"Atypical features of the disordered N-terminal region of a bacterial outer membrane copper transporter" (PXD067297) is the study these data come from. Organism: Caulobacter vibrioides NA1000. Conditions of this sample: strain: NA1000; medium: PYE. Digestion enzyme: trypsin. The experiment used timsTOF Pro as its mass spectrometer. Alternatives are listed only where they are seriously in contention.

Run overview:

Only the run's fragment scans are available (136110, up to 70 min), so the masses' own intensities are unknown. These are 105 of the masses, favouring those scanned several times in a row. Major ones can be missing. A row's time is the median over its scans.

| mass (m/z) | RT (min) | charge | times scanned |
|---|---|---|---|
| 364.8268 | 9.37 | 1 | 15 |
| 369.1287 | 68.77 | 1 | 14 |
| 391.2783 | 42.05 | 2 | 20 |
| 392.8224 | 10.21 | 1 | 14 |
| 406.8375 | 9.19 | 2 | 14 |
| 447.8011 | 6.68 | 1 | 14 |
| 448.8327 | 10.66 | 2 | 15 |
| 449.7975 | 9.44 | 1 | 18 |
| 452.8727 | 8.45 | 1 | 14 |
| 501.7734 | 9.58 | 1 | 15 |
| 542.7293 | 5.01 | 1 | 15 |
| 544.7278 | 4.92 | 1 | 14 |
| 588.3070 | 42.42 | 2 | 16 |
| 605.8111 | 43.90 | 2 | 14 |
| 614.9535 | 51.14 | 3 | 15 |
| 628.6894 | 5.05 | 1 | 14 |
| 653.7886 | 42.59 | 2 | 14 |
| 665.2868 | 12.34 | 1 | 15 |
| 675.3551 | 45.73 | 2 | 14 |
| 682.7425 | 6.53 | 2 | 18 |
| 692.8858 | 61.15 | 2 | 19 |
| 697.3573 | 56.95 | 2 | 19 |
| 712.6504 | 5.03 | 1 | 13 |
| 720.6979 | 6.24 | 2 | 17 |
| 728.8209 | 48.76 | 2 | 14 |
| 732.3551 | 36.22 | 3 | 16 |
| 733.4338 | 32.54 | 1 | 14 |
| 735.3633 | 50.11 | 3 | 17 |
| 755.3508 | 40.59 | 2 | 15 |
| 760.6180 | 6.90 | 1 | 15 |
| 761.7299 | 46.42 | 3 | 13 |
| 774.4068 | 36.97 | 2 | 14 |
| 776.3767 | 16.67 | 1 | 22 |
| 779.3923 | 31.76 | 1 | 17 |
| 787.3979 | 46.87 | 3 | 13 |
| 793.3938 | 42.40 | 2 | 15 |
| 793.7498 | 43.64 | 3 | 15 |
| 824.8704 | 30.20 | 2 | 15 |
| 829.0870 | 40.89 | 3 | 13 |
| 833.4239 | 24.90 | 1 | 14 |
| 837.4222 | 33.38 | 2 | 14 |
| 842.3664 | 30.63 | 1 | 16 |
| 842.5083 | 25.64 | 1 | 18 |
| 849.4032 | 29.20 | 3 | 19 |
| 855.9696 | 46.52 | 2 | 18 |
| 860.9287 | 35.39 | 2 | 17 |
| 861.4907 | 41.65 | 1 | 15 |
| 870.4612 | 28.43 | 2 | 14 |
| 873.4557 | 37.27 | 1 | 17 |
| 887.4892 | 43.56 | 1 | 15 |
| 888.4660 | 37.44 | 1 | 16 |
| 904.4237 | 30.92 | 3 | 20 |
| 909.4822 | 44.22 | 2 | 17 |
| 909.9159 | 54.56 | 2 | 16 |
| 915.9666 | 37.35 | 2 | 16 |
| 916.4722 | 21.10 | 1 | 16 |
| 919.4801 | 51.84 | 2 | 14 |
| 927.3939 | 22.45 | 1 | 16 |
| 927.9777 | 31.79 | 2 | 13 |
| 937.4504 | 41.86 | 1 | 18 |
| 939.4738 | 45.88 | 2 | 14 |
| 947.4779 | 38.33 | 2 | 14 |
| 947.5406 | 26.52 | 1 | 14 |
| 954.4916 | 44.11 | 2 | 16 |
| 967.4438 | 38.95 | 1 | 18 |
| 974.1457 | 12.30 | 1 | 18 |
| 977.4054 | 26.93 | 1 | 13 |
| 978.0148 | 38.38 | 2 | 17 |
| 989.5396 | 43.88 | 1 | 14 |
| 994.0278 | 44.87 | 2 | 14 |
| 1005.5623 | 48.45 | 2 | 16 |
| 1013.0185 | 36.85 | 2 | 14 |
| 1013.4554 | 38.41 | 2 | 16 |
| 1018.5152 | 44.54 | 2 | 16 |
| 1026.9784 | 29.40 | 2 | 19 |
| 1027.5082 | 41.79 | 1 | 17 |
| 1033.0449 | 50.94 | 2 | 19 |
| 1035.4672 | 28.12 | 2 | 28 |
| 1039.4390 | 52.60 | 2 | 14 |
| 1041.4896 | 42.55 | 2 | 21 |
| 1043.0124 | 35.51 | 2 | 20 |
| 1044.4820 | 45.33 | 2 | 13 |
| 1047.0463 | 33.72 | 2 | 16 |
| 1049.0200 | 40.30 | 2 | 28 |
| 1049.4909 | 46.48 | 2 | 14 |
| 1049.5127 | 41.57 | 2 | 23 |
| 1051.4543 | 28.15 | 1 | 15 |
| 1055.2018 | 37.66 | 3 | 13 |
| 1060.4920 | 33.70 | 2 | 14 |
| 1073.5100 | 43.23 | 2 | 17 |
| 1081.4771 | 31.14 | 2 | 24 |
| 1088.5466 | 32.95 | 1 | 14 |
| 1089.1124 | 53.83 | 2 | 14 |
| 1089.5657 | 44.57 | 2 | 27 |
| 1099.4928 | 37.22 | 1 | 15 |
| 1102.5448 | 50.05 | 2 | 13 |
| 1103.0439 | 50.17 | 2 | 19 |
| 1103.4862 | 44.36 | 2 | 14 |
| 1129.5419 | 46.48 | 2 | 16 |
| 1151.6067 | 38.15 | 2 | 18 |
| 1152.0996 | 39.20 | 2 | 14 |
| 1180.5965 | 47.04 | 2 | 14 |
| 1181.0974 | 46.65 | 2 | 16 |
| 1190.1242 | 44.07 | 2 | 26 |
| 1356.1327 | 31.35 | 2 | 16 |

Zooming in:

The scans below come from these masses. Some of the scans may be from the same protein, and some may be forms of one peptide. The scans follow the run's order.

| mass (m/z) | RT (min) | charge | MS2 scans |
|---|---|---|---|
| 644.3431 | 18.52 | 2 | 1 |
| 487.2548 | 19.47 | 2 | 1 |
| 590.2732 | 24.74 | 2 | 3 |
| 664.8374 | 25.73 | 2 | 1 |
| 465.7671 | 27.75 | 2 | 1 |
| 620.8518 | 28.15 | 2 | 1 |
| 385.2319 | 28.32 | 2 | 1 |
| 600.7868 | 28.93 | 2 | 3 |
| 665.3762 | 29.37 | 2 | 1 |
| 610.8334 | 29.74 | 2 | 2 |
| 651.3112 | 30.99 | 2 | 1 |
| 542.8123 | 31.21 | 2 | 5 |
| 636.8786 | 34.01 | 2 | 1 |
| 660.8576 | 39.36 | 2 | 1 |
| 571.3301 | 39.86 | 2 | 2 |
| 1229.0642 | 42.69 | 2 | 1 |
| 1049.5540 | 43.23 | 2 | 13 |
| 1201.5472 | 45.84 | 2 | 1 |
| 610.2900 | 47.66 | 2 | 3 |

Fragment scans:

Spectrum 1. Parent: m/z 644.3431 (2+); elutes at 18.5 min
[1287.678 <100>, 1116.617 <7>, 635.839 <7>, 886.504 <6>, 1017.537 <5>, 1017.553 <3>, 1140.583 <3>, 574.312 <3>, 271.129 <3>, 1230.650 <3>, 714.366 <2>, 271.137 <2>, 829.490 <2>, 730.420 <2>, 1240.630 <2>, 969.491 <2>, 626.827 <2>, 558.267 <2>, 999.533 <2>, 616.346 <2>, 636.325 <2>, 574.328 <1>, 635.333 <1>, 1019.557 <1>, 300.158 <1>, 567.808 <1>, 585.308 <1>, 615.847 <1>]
Peak identities: {"574.31": "y6", "730.42": "y7", "829.49": "y8", "886.50": "y9", "1017.55": "y10", "1116.62": "y11", "1230.65": "y12", "615.85": "y12^2+", "271.14": "b3", "558.27": "b6", "714.37": "b7", "969.49": "b10", "999.53": "y10-18", "635.33": "precursor-18^2+", "635.84": "precursor-17^2+", "1287.68": "precursor", "616.35": "y12^2+ 13C"}
Matches: {"GNVMGVRPGTATK": "99%"}
Source protein: Aminoacyl-histidine dipeptidase (CCNA_03127, A0A0H3CE08)

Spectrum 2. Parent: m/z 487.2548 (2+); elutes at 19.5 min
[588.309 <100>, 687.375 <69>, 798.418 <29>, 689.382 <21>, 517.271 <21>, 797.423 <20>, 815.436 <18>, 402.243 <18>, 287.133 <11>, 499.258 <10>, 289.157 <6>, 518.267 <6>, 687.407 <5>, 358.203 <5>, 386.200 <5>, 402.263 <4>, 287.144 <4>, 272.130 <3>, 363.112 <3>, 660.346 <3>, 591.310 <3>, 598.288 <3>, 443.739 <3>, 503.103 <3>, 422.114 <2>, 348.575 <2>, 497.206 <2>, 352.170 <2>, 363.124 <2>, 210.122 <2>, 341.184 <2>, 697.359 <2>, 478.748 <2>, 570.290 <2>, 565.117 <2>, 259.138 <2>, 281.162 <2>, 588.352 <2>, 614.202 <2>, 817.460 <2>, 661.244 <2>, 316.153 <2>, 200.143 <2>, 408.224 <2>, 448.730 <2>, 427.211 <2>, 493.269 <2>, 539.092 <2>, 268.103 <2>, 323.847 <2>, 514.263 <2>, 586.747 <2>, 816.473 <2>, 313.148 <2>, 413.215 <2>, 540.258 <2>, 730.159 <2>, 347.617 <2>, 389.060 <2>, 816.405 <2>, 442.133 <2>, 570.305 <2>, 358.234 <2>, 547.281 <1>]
Peak identities: {"289.16": "y3", "402.24": "y4", "517.27": "y5", "259.14": "y5^2+", "588.31": "y6", "687.38": "y7", "815.44": "y8", "408.22": "y8^2+", "443.74": "y9^2+", "287.13": "b3", "386.20": "b4", "272.13": "y3-17", "499.26": "y5-18", "570.31": "y6-18", "797.42": "y8-18", "798.42": "y8-17", "478.75": "precursor-17^2+"}
Matches: {"SAQVADLGGR": "99%"}
Source protein: non-specific protein-tyrosine kinase (CCNA_00163, A0A0H3C4L4)

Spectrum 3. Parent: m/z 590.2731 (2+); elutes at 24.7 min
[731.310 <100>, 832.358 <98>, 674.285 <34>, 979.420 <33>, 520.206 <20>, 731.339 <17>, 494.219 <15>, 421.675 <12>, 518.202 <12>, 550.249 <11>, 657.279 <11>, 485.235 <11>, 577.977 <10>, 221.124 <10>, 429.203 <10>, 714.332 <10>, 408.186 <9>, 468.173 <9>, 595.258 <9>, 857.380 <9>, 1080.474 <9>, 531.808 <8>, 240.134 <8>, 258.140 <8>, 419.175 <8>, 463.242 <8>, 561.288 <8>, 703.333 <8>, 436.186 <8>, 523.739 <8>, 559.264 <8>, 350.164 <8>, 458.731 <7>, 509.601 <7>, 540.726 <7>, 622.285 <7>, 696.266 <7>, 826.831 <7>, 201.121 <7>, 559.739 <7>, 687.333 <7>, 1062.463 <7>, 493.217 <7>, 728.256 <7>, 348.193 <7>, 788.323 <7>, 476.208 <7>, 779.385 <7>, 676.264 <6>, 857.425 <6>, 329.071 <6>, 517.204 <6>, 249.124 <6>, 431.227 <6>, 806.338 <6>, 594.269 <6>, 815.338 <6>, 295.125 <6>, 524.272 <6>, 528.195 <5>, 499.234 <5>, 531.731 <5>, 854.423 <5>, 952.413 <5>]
Peak identities: {"520.21": "y5", "674.29": "y7", "731.31": "y8", "832.36": "y9", "979.42": "y10", "1080.47": "y11", "201.12": "b2", "348.19": "b3", "854.42": "b9", "1062.46": "y11-18", "531.73": "y11-18^2+", "431.23": "b4-18", "249.12": "internal TF"}
Matches: {"VTFTGPGGHSYG": "99%"}
Source protein: Aminoacyl-histidine dipeptidase (CCNA_03127, A0A0H3CE08)

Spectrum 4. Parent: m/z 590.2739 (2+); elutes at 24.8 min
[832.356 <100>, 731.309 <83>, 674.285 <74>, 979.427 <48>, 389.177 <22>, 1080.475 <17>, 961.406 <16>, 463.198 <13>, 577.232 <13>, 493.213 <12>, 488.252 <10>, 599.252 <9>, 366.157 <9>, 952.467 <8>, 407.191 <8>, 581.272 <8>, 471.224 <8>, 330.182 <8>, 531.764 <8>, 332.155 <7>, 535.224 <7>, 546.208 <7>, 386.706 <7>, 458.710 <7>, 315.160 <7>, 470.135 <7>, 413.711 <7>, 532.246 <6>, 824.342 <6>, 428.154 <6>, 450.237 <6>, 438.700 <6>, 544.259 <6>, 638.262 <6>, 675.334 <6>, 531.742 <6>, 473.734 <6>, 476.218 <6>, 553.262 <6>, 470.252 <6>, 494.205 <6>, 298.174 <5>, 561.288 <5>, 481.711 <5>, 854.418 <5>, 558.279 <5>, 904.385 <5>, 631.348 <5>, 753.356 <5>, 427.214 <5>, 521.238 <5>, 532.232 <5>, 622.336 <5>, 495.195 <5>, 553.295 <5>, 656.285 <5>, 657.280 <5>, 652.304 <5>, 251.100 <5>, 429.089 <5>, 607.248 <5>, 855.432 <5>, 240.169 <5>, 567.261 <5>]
The same precursor as scan 3 and at about the same time. The peaks in common include that scan's b9, y7, y8, y9, y10 and y11.
Peak identities: {"463.20": "y4", "577.23": "y6", "674.29": "y7", "731.31": "y8", "366.16": "y8^2+", "832.36": "y9", "979.43": "y10", "1080.48": "y11", "854.42": "b9", "471.22": "b10^2+", "656.29": "y7-18", "961.41": "y10-18", "531.74": "y11-18^2+", "330.18": "b3-18", "488.25": "b5-18", "581.27": "precursor-18^2+", "251.10": "internal SY", "407.19": "internal TFTG", "599.25": "internal PGGHSY", "532.25": "y11-18^2+ 13C"}
Matches: {"VTFTGPGGHSYG": "99%"}
Source protein: Aminoacyl-histidine dipeptidase (CCNA_03127, A0A0H3CE08)

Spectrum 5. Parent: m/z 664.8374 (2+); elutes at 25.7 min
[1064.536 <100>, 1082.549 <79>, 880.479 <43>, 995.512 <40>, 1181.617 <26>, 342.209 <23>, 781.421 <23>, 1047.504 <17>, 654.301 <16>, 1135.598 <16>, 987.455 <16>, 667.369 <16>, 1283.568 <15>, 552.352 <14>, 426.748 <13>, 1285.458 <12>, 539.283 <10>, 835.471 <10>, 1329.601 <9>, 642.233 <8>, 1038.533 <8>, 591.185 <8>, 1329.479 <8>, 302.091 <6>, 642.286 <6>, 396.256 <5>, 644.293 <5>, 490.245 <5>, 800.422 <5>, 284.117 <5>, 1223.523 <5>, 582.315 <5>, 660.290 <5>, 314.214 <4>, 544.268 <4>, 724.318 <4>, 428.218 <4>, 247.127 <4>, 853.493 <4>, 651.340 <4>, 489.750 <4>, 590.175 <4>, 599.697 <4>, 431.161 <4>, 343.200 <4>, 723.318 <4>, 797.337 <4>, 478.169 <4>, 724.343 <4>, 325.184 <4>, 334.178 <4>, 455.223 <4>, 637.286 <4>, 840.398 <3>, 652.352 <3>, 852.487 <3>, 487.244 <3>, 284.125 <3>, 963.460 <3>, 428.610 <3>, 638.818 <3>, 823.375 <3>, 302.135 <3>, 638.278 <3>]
Peak identities: {"247.13": "y2", "987.46": "y9", "342.21": "b4", "552.35": "b6", "667.37": "b7", "781.42": "b8", "880.48": "b9", "995.51": "b10", "1082.55": "b11", "1181.62": "b12", "644.29": "y6-18", "325.18": "b4-17", "489.75": "b10-17^2+", "1064.54": "b11-18", "582.32": "b12-18^2+", "852.49": "a9", "302.14": "internal VDS", "539.28": "internal PLDNV", "654.30": "internal PLDNVD"}
Matches: {"KAAAPLDNVDSVE": "99%"}
Source protein: non-specific protein-tyrosine kinase (CCNA_00163, A0A0H3C4L4)

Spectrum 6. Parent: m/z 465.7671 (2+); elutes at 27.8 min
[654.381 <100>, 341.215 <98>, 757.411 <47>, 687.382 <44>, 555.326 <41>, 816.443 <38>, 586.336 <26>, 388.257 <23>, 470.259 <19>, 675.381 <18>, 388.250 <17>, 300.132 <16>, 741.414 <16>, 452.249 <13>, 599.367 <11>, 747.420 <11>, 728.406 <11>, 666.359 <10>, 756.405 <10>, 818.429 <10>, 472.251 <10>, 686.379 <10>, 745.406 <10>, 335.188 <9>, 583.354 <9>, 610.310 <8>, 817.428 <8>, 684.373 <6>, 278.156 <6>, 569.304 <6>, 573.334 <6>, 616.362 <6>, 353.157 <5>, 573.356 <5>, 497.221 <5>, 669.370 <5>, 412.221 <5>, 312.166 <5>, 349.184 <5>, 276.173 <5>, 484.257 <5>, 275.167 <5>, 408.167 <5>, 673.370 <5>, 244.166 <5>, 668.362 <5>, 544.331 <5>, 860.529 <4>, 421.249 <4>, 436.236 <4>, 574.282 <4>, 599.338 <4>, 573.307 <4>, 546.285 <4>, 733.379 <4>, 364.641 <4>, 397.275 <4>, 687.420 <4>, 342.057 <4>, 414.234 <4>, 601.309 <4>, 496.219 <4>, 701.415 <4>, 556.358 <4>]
Peak identities: {"244.17": "y2", "341.22": "y3", "470.26": "y4", "583.35": "y5", "654.38": "y6", "687.38": "b6", "452.25": "y4-18", "669.37": "b6-18"}
Matches: {"LYAIEPPK": "98%"}
Source protein: Aminoacyl-histidine dipeptidase (CCNA_03127, A0A0H3CE08)

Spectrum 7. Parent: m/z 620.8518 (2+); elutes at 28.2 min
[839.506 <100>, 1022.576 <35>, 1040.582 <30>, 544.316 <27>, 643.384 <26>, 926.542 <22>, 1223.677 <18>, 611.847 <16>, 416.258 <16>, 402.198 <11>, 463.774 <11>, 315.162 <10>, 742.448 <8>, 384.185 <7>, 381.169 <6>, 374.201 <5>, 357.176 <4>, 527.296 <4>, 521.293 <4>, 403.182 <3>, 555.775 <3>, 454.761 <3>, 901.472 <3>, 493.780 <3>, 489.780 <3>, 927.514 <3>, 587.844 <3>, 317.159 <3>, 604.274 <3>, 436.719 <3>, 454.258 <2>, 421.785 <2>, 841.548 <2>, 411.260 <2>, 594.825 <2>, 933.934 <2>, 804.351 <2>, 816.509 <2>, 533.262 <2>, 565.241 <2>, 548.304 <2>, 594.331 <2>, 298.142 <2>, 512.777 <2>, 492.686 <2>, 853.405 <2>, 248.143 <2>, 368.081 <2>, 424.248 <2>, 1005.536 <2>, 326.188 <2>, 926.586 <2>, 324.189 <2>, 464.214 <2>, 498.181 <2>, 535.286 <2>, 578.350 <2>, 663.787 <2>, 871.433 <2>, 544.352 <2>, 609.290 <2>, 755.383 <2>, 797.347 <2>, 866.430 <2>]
Peak identities: {"416.26": "y3", "544.32": "y4", "643.38": "y5", "742.45": "y6", "839.51": "y7", "926.54": "y8", "463.77": "y8^2+", "1040.58": "y9", "315.16": "b3", "402.20": "b4", "527.30": "y4-17", "454.76": "y8-18^2+", "1022.58": "y9-18", "298.14": "b3-17", "384.19": "b4-18", "374.20": "a4", "611.85": "precursor-18^2+"}
Matches: {"SLNSPVVQQLR": "99%"}
Source protein: non-specific protein-tyrosine kinase (CCNA_00163, A0A0H3C4L4)

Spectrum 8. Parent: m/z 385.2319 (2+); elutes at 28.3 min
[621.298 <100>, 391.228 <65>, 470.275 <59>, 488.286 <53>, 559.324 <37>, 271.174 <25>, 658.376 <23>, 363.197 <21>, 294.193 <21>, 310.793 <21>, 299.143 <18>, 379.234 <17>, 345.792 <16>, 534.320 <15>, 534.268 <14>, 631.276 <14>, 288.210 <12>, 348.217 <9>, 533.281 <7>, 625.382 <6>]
Peak identities: {"391.23": "y3", "488.29": "y4", "559.32": "y5", "379.23": "b4", "470.28": "y4-18"}
Matches: {"IPAPPFK": "95%"}
Source protein: Aminoacyl-histidine dipeptidase (CCNA_03127, A0A0H3CE08)

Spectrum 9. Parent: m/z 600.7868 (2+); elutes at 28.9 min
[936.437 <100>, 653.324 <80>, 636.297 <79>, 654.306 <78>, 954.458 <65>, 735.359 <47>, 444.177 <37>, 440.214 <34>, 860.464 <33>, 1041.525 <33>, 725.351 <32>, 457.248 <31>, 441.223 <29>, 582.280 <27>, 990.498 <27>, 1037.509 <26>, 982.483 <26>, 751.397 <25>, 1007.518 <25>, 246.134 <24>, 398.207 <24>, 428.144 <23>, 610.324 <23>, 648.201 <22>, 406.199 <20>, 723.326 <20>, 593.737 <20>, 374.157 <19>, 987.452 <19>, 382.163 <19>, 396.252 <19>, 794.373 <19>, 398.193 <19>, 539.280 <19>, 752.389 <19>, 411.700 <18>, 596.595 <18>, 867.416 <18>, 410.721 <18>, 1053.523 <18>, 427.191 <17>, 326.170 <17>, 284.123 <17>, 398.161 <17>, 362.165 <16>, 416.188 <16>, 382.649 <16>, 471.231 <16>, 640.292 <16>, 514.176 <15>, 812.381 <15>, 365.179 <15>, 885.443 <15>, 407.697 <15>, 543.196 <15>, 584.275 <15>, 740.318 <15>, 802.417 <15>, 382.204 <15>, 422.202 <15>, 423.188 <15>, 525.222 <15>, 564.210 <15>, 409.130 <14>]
Relative to scan 5, this peptide measures about 128.10 Da lighter. Recurring here: scan 5's y9. Moved by the same mass: scan 5's b7 to 539.28 (b6 here), b8 to 653.32 (b7 here), b9 to 752.39 (b8 here), b10 to 867.42 (b9 here), b11 to 954.46 (b10 here).
Peak identities: {"987.45": "y9", "539.28": "b6", "653.32": "b7", "752.39": "b8", "867.42": "b9", "954.46": "b10", "1053.52": "b11", "636.30": "b7-17", "735.36": "b8-17", "936.44": "b10-18", "326.17": "internal PLD", "440.21": "internal PLDN", "654.31": "internal PLDNVD"}
Matches: {"AAAPLDNVDSVE": "99%"}
Source protein: non-specific protein-tyrosine kinase (CCNA_00163, A0A0H3C4L4)

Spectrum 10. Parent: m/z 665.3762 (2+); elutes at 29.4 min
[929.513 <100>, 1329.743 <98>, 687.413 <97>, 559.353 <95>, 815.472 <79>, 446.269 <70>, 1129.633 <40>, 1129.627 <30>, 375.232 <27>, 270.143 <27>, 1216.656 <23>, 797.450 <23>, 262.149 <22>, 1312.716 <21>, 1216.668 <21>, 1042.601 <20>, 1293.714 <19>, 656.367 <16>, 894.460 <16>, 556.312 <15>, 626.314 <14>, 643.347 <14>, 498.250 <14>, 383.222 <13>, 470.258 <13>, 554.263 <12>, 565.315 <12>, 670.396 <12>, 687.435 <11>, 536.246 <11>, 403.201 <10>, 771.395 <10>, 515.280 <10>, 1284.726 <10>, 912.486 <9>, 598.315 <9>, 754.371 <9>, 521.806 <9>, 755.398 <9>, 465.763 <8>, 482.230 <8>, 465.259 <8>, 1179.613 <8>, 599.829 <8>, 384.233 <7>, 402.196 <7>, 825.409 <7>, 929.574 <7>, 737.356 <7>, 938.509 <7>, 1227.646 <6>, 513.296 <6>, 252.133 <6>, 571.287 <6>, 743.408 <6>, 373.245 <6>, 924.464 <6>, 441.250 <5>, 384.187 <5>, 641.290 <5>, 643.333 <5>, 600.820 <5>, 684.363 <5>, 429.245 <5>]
Peak identities: {"262.15": "y2", "375.23": "y3", "446.27": "y4", "559.35": "y5", "687.41": "y6", "815.47": "y7", "929.51": "y8", "465.26": "y8^2+", "1042.60": "y9", "521.81": "y9^2+", "1129.63": "y10", "565.32": "y10^2+", "1216.67": "y11", "515.28": "b5", "643.35": "b6", "771.40": "b7", "429.25": "y4-17", "670.40": "y6-17", "797.45": "y7-18", "912.49": "y8-17", "513.30": "y9-17^2+", "556.31": "y10-18^2+", "599.83": "y11-18^2+", "270.14": "b3-18", "383.22": "b4-18", "498.25": "b5-17", "626.31": "b6-17", "754.37": "b7-17", "656.37": "precursor-18^2+", "1329.74": "precursor", "402.20": "internal SSLN", "465.76": "y8^2+ 13C"}
Matches: {"ISSLNQQLALSR": "99%"}
Source protein: non-specific protein-tyrosine kinase (CCNA_00163, A0A0H3C4L4)

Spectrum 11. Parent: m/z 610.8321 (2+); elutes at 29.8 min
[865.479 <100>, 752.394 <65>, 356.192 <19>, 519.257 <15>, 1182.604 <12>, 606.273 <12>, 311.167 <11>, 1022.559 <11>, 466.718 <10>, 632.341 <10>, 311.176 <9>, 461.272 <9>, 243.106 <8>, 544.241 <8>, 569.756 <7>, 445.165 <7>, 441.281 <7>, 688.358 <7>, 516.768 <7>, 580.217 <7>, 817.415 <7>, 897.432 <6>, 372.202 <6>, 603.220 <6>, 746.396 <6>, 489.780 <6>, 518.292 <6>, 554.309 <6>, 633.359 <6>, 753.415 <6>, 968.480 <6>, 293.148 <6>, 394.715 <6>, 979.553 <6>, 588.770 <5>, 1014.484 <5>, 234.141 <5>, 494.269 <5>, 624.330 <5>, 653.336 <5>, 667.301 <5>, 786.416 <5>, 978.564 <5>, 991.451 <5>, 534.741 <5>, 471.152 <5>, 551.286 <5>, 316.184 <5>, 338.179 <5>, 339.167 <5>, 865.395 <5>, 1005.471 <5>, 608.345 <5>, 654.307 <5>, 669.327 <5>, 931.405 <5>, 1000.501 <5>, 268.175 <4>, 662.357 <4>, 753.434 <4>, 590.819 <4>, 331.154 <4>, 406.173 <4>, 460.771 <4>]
Peak identities: {"234.14": "y2", "461.27": "y4", "624.33": "y5", "752.39": "y7", "865.48": "y8", "978.56": "y9", "489.78": "y9^2+", "243.11": "b3", "356.19": "b4", "338.18": "b4-18", "339.17": "b4-17", "406.17": "internal GAYN"}
Matches: {"GNAIIGAYNISK": "99%"}
Source protein: D-xylose 1-dehydrogenase (CCNA_03172, A0A0H3CCJ8)

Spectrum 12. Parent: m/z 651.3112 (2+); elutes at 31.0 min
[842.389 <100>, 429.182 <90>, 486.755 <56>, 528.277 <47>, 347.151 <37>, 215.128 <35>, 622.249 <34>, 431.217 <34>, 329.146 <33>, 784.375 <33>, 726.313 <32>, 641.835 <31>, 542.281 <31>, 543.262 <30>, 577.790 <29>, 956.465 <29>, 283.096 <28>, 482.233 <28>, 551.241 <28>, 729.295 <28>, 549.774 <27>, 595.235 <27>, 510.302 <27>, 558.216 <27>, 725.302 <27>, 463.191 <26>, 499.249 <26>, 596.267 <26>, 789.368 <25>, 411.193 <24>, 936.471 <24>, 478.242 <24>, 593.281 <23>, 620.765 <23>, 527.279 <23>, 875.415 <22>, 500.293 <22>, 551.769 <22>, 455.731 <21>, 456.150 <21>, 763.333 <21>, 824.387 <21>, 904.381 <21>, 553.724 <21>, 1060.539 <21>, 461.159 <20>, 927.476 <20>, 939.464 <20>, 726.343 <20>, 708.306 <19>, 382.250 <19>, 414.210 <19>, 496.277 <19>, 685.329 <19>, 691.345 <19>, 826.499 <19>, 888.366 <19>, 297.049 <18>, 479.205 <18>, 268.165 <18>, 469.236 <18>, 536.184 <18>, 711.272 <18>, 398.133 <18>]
Peak identities: {"347.15": "y3", "542.28": "b5", "842.39": "b8", "329.15": "y3-18", "411.19": "b4-18", "824.39": "b8-18"}
Matches: {"ELADIDGQIQAE": "65%"}
Source protein: non-specific protein-tyrosine kinase (CCNA_00163, A0A0H3C4L4), if the peptide is right

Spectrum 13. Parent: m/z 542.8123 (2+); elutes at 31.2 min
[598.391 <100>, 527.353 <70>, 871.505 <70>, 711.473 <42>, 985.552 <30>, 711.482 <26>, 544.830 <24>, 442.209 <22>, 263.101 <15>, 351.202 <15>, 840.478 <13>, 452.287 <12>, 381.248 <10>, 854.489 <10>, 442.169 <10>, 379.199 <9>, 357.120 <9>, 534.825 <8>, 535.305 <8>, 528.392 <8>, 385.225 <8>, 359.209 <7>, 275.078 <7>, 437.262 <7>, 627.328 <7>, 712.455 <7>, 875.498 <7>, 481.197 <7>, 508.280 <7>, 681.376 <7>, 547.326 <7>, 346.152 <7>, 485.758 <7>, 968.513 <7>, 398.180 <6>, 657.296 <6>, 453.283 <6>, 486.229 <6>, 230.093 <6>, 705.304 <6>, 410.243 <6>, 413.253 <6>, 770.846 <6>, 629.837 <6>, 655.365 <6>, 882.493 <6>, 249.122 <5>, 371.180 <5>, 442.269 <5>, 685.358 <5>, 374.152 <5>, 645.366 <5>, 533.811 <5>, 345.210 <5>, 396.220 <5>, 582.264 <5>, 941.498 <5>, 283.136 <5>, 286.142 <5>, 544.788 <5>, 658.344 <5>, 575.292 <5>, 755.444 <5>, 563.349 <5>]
Peak identities: {"527.35": "y5", "598.39": "y6", "711.47": "y7", "871.51": "y8", "985.55": "y9", "374.15": "b3", "854.49": "y8-17", "968.51": "y9-17", "357.12": "b3-17", "346.15": "a3", "533.81": "precursor-18^2+", "275.08": "internal NC[+57.0215]", "381.25": "internal PGLI", "442.21": "internal C[+57.0215]IAP"}
Matches: {"VNC[+57.0215]IAPGLIK": "99%"}
Source protein: D-xylose 1-dehydrogenase (CCNA_03172, A0A0H3CCJ8)

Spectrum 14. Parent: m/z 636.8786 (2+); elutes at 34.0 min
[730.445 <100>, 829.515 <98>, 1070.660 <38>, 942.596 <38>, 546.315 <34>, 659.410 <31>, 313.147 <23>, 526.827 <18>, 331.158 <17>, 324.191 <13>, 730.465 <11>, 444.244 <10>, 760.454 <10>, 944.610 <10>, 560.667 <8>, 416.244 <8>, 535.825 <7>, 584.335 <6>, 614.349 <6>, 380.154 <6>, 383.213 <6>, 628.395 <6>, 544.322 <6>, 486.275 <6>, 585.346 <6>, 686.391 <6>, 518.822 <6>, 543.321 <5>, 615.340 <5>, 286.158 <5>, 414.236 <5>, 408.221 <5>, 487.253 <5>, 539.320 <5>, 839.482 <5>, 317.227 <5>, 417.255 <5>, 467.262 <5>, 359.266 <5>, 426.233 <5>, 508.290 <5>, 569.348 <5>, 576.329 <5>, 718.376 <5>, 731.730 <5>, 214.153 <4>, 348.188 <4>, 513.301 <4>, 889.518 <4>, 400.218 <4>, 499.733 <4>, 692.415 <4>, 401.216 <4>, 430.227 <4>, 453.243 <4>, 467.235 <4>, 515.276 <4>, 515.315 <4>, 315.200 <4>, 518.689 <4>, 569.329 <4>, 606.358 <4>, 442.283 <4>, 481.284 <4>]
Peak identities: {"546.32": "y6", "659.41": "y7", "730.45": "y8", "829.52": "y9", "942.60": "y10", "1070.66": "y11", "535.83": "y11^2+", "331.16": "b3", "444.24": "b4", "543.32": "b5", "614.35": "b6", "526.83": "y11-18^2+", "313.15": "b3-18", "426.23": "b4-18", "515.32": "a5"}
Matches: {"TTQIVALTAGAVK": "99%"}
Source protein: Aminoacyl-histidine dipeptidase (CCNA_03127, A0A0H3CE08)

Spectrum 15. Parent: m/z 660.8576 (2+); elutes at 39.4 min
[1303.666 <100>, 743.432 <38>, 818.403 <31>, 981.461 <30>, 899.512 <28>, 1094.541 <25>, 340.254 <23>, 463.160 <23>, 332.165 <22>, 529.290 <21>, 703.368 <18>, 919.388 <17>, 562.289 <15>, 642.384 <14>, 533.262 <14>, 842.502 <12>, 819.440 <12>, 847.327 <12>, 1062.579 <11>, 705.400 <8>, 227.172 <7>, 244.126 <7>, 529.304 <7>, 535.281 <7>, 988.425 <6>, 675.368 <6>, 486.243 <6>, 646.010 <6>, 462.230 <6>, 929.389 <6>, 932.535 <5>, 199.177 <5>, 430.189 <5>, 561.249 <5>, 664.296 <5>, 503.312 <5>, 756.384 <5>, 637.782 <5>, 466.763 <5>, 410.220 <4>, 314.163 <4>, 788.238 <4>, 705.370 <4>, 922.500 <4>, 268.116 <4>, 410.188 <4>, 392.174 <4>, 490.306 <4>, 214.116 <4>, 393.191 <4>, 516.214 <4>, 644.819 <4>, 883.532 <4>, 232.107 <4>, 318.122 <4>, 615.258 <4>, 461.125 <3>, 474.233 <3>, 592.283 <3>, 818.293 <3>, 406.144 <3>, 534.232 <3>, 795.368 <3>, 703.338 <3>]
Peak identities: {"462.23": "y4", "533.26": "y5", "703.37": "y7", "818.40": "y8", "981.46": "y9", "1094.54": "y10", "227.17": "b2", "340.25": "b3", "503.31": "b4", "675.37": "b6", "199.18": "a2"}
Matches: {"LLIYDGLAGETR": "99%"}
Source protein: Molybdopterin-synthase adenylyltransferase (moeB, A0A0H3CDC0)

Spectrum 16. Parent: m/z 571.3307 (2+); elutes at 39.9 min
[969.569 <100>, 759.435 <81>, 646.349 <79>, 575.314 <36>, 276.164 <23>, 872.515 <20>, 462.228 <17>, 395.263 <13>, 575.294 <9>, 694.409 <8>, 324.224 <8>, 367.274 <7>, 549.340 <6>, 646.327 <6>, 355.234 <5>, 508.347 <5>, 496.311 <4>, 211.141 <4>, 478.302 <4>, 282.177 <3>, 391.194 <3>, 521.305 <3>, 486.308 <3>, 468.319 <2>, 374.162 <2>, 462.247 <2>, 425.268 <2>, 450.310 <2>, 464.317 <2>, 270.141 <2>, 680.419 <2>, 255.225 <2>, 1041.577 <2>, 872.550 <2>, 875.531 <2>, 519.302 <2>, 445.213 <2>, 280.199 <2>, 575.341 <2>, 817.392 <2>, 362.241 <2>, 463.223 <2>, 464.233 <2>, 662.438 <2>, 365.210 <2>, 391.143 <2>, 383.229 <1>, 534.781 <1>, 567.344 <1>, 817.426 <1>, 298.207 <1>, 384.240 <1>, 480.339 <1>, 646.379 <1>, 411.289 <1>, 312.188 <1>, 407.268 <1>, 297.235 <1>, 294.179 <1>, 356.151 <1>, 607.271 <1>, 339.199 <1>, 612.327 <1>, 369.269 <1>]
Peak identities: {"276.16": "y2", "391.19": "y3", "462.23": "y4", "575.31": "y5", "646.35": "y6", "759.44": "y7", "872.52": "y8", "969.57": "y9", "270.14": "b3", "383.23": "b4", "496.31": "b5", "567.34": "b6", "374.16": "y3-17", "478.30": "b5-18", "549.34": "b6-18", "355.23": "a4", "468.32": "a5", "324.22": "internal PLL", "395.26": "internal APLL", "508.35": "internal PLLAI"}
Matches: {"TAPLLAIADTR": "99%"}
Source protein: non-specific protein-tyrosine kinase (CCNA_00163, A0A0H3C4L4)

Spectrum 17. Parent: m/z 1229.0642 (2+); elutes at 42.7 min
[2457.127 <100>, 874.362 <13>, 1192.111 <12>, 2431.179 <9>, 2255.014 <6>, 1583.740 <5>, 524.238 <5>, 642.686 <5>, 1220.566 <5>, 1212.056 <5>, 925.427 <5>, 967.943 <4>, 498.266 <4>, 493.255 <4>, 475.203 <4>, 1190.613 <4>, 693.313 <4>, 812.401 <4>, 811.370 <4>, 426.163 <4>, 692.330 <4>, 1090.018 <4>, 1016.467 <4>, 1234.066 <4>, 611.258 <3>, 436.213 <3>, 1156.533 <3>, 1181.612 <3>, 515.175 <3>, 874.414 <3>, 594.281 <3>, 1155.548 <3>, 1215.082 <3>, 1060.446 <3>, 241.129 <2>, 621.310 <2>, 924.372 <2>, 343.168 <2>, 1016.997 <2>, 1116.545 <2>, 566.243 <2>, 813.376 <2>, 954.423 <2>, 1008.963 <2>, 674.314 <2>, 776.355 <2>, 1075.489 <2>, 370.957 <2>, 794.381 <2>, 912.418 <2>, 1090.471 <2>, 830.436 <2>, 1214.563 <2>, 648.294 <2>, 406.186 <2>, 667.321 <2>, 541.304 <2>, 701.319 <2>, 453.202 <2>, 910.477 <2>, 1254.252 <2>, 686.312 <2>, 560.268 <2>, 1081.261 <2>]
Peak identities: {"426.16": "y3", "874.36": "y7", "874.41": "y17^2+", "2255.01": "y22", "453.20": "b4", "524.24": "b5", "611.26": "b6", "811.37": "b8", "925.43": "b10", "1583.74": "b17", "1016.47": "b21^2+", "1090.02": "b22^2+", "1155.55": "b23^2+", "692.33": "b7-18", "1220.57": "precursor-17^2+"}
Matches: {"TTYSASVTGGGTSVNSIPHDVFME": "90%"}
Source protein: Aminoacyl-histidine dipeptidase (CCNA_03127, A0A0H3CE08)

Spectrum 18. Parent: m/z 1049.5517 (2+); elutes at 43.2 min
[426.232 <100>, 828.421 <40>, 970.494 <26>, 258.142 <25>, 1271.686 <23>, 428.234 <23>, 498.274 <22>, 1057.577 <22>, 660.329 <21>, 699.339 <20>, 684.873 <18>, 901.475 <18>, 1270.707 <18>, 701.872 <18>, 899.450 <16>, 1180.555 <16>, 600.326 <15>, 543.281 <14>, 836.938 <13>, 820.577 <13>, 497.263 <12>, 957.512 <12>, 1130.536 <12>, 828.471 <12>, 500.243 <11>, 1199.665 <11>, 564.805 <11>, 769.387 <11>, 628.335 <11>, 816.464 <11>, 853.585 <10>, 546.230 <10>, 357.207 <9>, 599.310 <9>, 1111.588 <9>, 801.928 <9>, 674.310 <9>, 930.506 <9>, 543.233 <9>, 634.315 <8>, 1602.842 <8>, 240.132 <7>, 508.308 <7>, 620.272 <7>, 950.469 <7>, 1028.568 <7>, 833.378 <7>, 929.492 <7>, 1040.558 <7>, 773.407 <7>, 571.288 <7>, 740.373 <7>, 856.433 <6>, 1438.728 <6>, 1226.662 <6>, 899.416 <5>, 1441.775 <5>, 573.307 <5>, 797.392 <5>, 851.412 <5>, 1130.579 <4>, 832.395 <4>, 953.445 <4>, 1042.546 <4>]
Peak identities: -
Matches: no peptide assigned

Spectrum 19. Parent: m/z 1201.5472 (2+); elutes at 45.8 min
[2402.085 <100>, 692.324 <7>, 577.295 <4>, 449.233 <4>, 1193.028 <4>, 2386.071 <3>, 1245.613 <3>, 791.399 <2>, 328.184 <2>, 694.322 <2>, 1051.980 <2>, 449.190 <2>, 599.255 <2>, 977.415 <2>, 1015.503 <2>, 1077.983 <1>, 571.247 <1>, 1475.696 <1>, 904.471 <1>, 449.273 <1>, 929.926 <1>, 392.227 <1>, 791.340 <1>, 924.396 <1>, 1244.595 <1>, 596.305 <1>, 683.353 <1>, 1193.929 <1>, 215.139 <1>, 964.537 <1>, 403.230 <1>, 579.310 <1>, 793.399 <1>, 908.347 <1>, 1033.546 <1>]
Peak identities: {"577.30": "y6", "692.32": "y7", "791.40": "y8", "904.47": "y9", "1244.60": "y12", "977.42": "y19^2+", "215.14": "b2", "449.23": "b4", "596.31": "b5", "683.35": "b6", "1015.50": "y10-17", "1193.03": "precursor-17^2+", "2402.09": "precursor"}
Matches: {"ITSFFSMDGGDPDQIVDQGTGSK": "90%"}
Source protein: Aminoacyl-histidine dipeptidase (CCNA_03127, A0A0H3CE08)

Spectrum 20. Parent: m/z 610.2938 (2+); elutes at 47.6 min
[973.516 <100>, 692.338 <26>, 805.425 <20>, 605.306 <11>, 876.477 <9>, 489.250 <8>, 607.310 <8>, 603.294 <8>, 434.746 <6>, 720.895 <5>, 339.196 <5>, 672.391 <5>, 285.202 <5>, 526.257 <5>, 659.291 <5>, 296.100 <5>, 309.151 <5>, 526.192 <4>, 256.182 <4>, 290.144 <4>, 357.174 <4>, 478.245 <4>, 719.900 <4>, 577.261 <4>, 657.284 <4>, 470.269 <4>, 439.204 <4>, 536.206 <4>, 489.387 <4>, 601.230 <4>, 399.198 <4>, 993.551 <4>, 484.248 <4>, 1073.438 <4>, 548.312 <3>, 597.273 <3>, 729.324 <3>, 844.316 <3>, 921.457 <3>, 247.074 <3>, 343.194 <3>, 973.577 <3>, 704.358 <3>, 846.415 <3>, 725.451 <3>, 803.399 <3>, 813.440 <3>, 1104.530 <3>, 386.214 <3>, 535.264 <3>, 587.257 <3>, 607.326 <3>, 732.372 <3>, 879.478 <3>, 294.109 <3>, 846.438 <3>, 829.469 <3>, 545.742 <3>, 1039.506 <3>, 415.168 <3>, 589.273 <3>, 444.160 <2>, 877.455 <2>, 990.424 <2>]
Peak identities: {"290.14": "y2", "605.31": "y5", "692.34": "y6", "805.43": "y7", "876.48": "y8", "973.52": "y9", "247.07": "b2", "415.17": "b4", "597.27": "b6-18"}
Matches: {"DMPALSALMDR": "99%"}
Source protein: Acetyltransferase (CCNA_01147, A0A0H3C785)

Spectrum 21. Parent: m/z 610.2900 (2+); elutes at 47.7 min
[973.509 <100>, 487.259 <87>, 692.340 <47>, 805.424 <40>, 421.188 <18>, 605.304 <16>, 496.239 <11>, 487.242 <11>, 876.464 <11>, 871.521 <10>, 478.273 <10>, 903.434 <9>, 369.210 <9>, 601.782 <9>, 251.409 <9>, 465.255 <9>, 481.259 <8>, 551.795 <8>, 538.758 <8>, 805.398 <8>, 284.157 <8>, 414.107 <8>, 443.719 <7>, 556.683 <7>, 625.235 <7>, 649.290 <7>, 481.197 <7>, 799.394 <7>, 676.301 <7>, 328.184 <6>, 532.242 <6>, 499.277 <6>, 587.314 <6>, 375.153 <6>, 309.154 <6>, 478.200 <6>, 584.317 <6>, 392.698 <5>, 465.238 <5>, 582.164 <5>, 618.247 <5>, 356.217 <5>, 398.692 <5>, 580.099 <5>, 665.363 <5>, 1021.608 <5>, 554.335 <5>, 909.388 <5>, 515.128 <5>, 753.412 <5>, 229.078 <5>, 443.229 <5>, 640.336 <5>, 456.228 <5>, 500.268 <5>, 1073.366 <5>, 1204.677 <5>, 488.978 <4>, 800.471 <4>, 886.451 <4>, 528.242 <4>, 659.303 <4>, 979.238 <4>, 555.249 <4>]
The same precursor as scan 20 and at about the same time. Shared peaks include that scan's y5, y6, y7, y8 and y9.
Peak identities: {"421.19": "y3", "605.30": "y5", "692.34": "y6", "805.42": "y7", "876.46": "y8", "973.51": "y9", "487.26": "y9^2+", "528.24": "b5", "799.39": "b8", "601.78": "precursor-17^2+", "369.21": "internal PALS"}
Matches: {"DMPALSALMDR": "99%"}
Source protein: Acetyltransferase (CCNA_01147, A0A0H3C785)

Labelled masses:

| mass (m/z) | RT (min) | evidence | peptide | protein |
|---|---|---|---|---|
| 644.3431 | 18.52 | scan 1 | GNVMGVRPGTATK | Aminoacyl-histidine dipeptidase (A0A0H3CE08) |
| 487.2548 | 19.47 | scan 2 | SAQVADLGGR | non-specific protein-tyrosine kinase (A0A0H3C4L4) |
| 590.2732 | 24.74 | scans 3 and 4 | VTFTGPGGHSYG | Aminoacyl-histidine dipeptidase (A0A0H3CE08) |
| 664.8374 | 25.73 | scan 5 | KAAAPLDNVDSVE | non-specific protein-tyrosine kinase (A0A0H3C4L4) |
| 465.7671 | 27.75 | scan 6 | LYAIEPPK | Aminoacyl-histidine dipeptidase (A0A0H3CE08) |
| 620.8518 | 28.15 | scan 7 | SLNSPVVQQLR | non-specific protein-tyrosine kinase (A0A0H3C4L4) |
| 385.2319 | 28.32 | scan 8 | IPAPPFK | Aminoacyl-histidine dipeptidase (A0A0H3CE08) |
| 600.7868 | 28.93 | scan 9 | AAAPLDNVDSVE | non-specific protein-tyrosine kinase (A0A0H3C4L4) |
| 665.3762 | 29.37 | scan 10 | ISSLNQQLALSR | non-specific protein-tyrosine kinase (A0A0H3C4L4) |
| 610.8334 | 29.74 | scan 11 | GNAIIGAYNISK | D-xylose 1-dehydrogenase (A0A0H3CCJ8) |
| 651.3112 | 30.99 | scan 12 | ELADIDGQIQAE (uncertain) | non-specific protein-tyrosine kinase (A0A0H3C4L4), if the peptide is right |
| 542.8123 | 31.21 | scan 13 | VNC[+57.0215]IAPGLIK | D-xylose 1-dehydrogenase (A0A0H3CCJ8) |
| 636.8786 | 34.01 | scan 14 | TTQIVALTAGAVK | Aminoacyl-histidine dipeptidase (A0A0H3CE08) |
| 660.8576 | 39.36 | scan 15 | LLIYDGLAGETR | moeB |
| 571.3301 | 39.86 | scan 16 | TAPLLAIADTR | non-specific protein-tyrosine kinase (A0A0H3C4L4) |
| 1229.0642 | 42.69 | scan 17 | TTYSASVTGGGTSVNSIPHDVFME | Aminoacyl-histidine dipeptidase (A0A0H3CE08) |
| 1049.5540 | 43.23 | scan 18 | not assigned | - |
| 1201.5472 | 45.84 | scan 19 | ITSFFSMDGGDPDQIVDQGTGSK | Aminoacyl-histidine dipeptidase (A0A0H3CE08) |
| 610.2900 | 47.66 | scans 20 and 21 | DMPALSALMDR | Acetyltransferase (A0A0H3C785) |

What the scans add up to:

- Scans 1, 3, 4, 6, 8, 14, 17 and 19: 7 peptides of Aminoacyl-histidine dipeptidase (CCNA_03127, A0A0H3CE08). These scans cover residues 66-72, 98-110, 204-226, 230-241, 259-266, 270-293 and 351-363 of its 432 residues.
- Scans 2, 5, 7, 9, 10 and 16: 6 peptides of non-specific protein-tyrosine kinase (CCNA_00163, A0A0H3C4L4). These scans cover residues 138-150, 259-270, 299-309, 316-325 and 658-668 of its 739 residues. Scan 12 may belong here too.
- Scans 11 and 13: 2 peptides of D-xylose 1-dehydrogenase (CCNA_03172, A0A0H3CCJ8). These scans cover residues 153-164 and 185-194 of its 254 residues.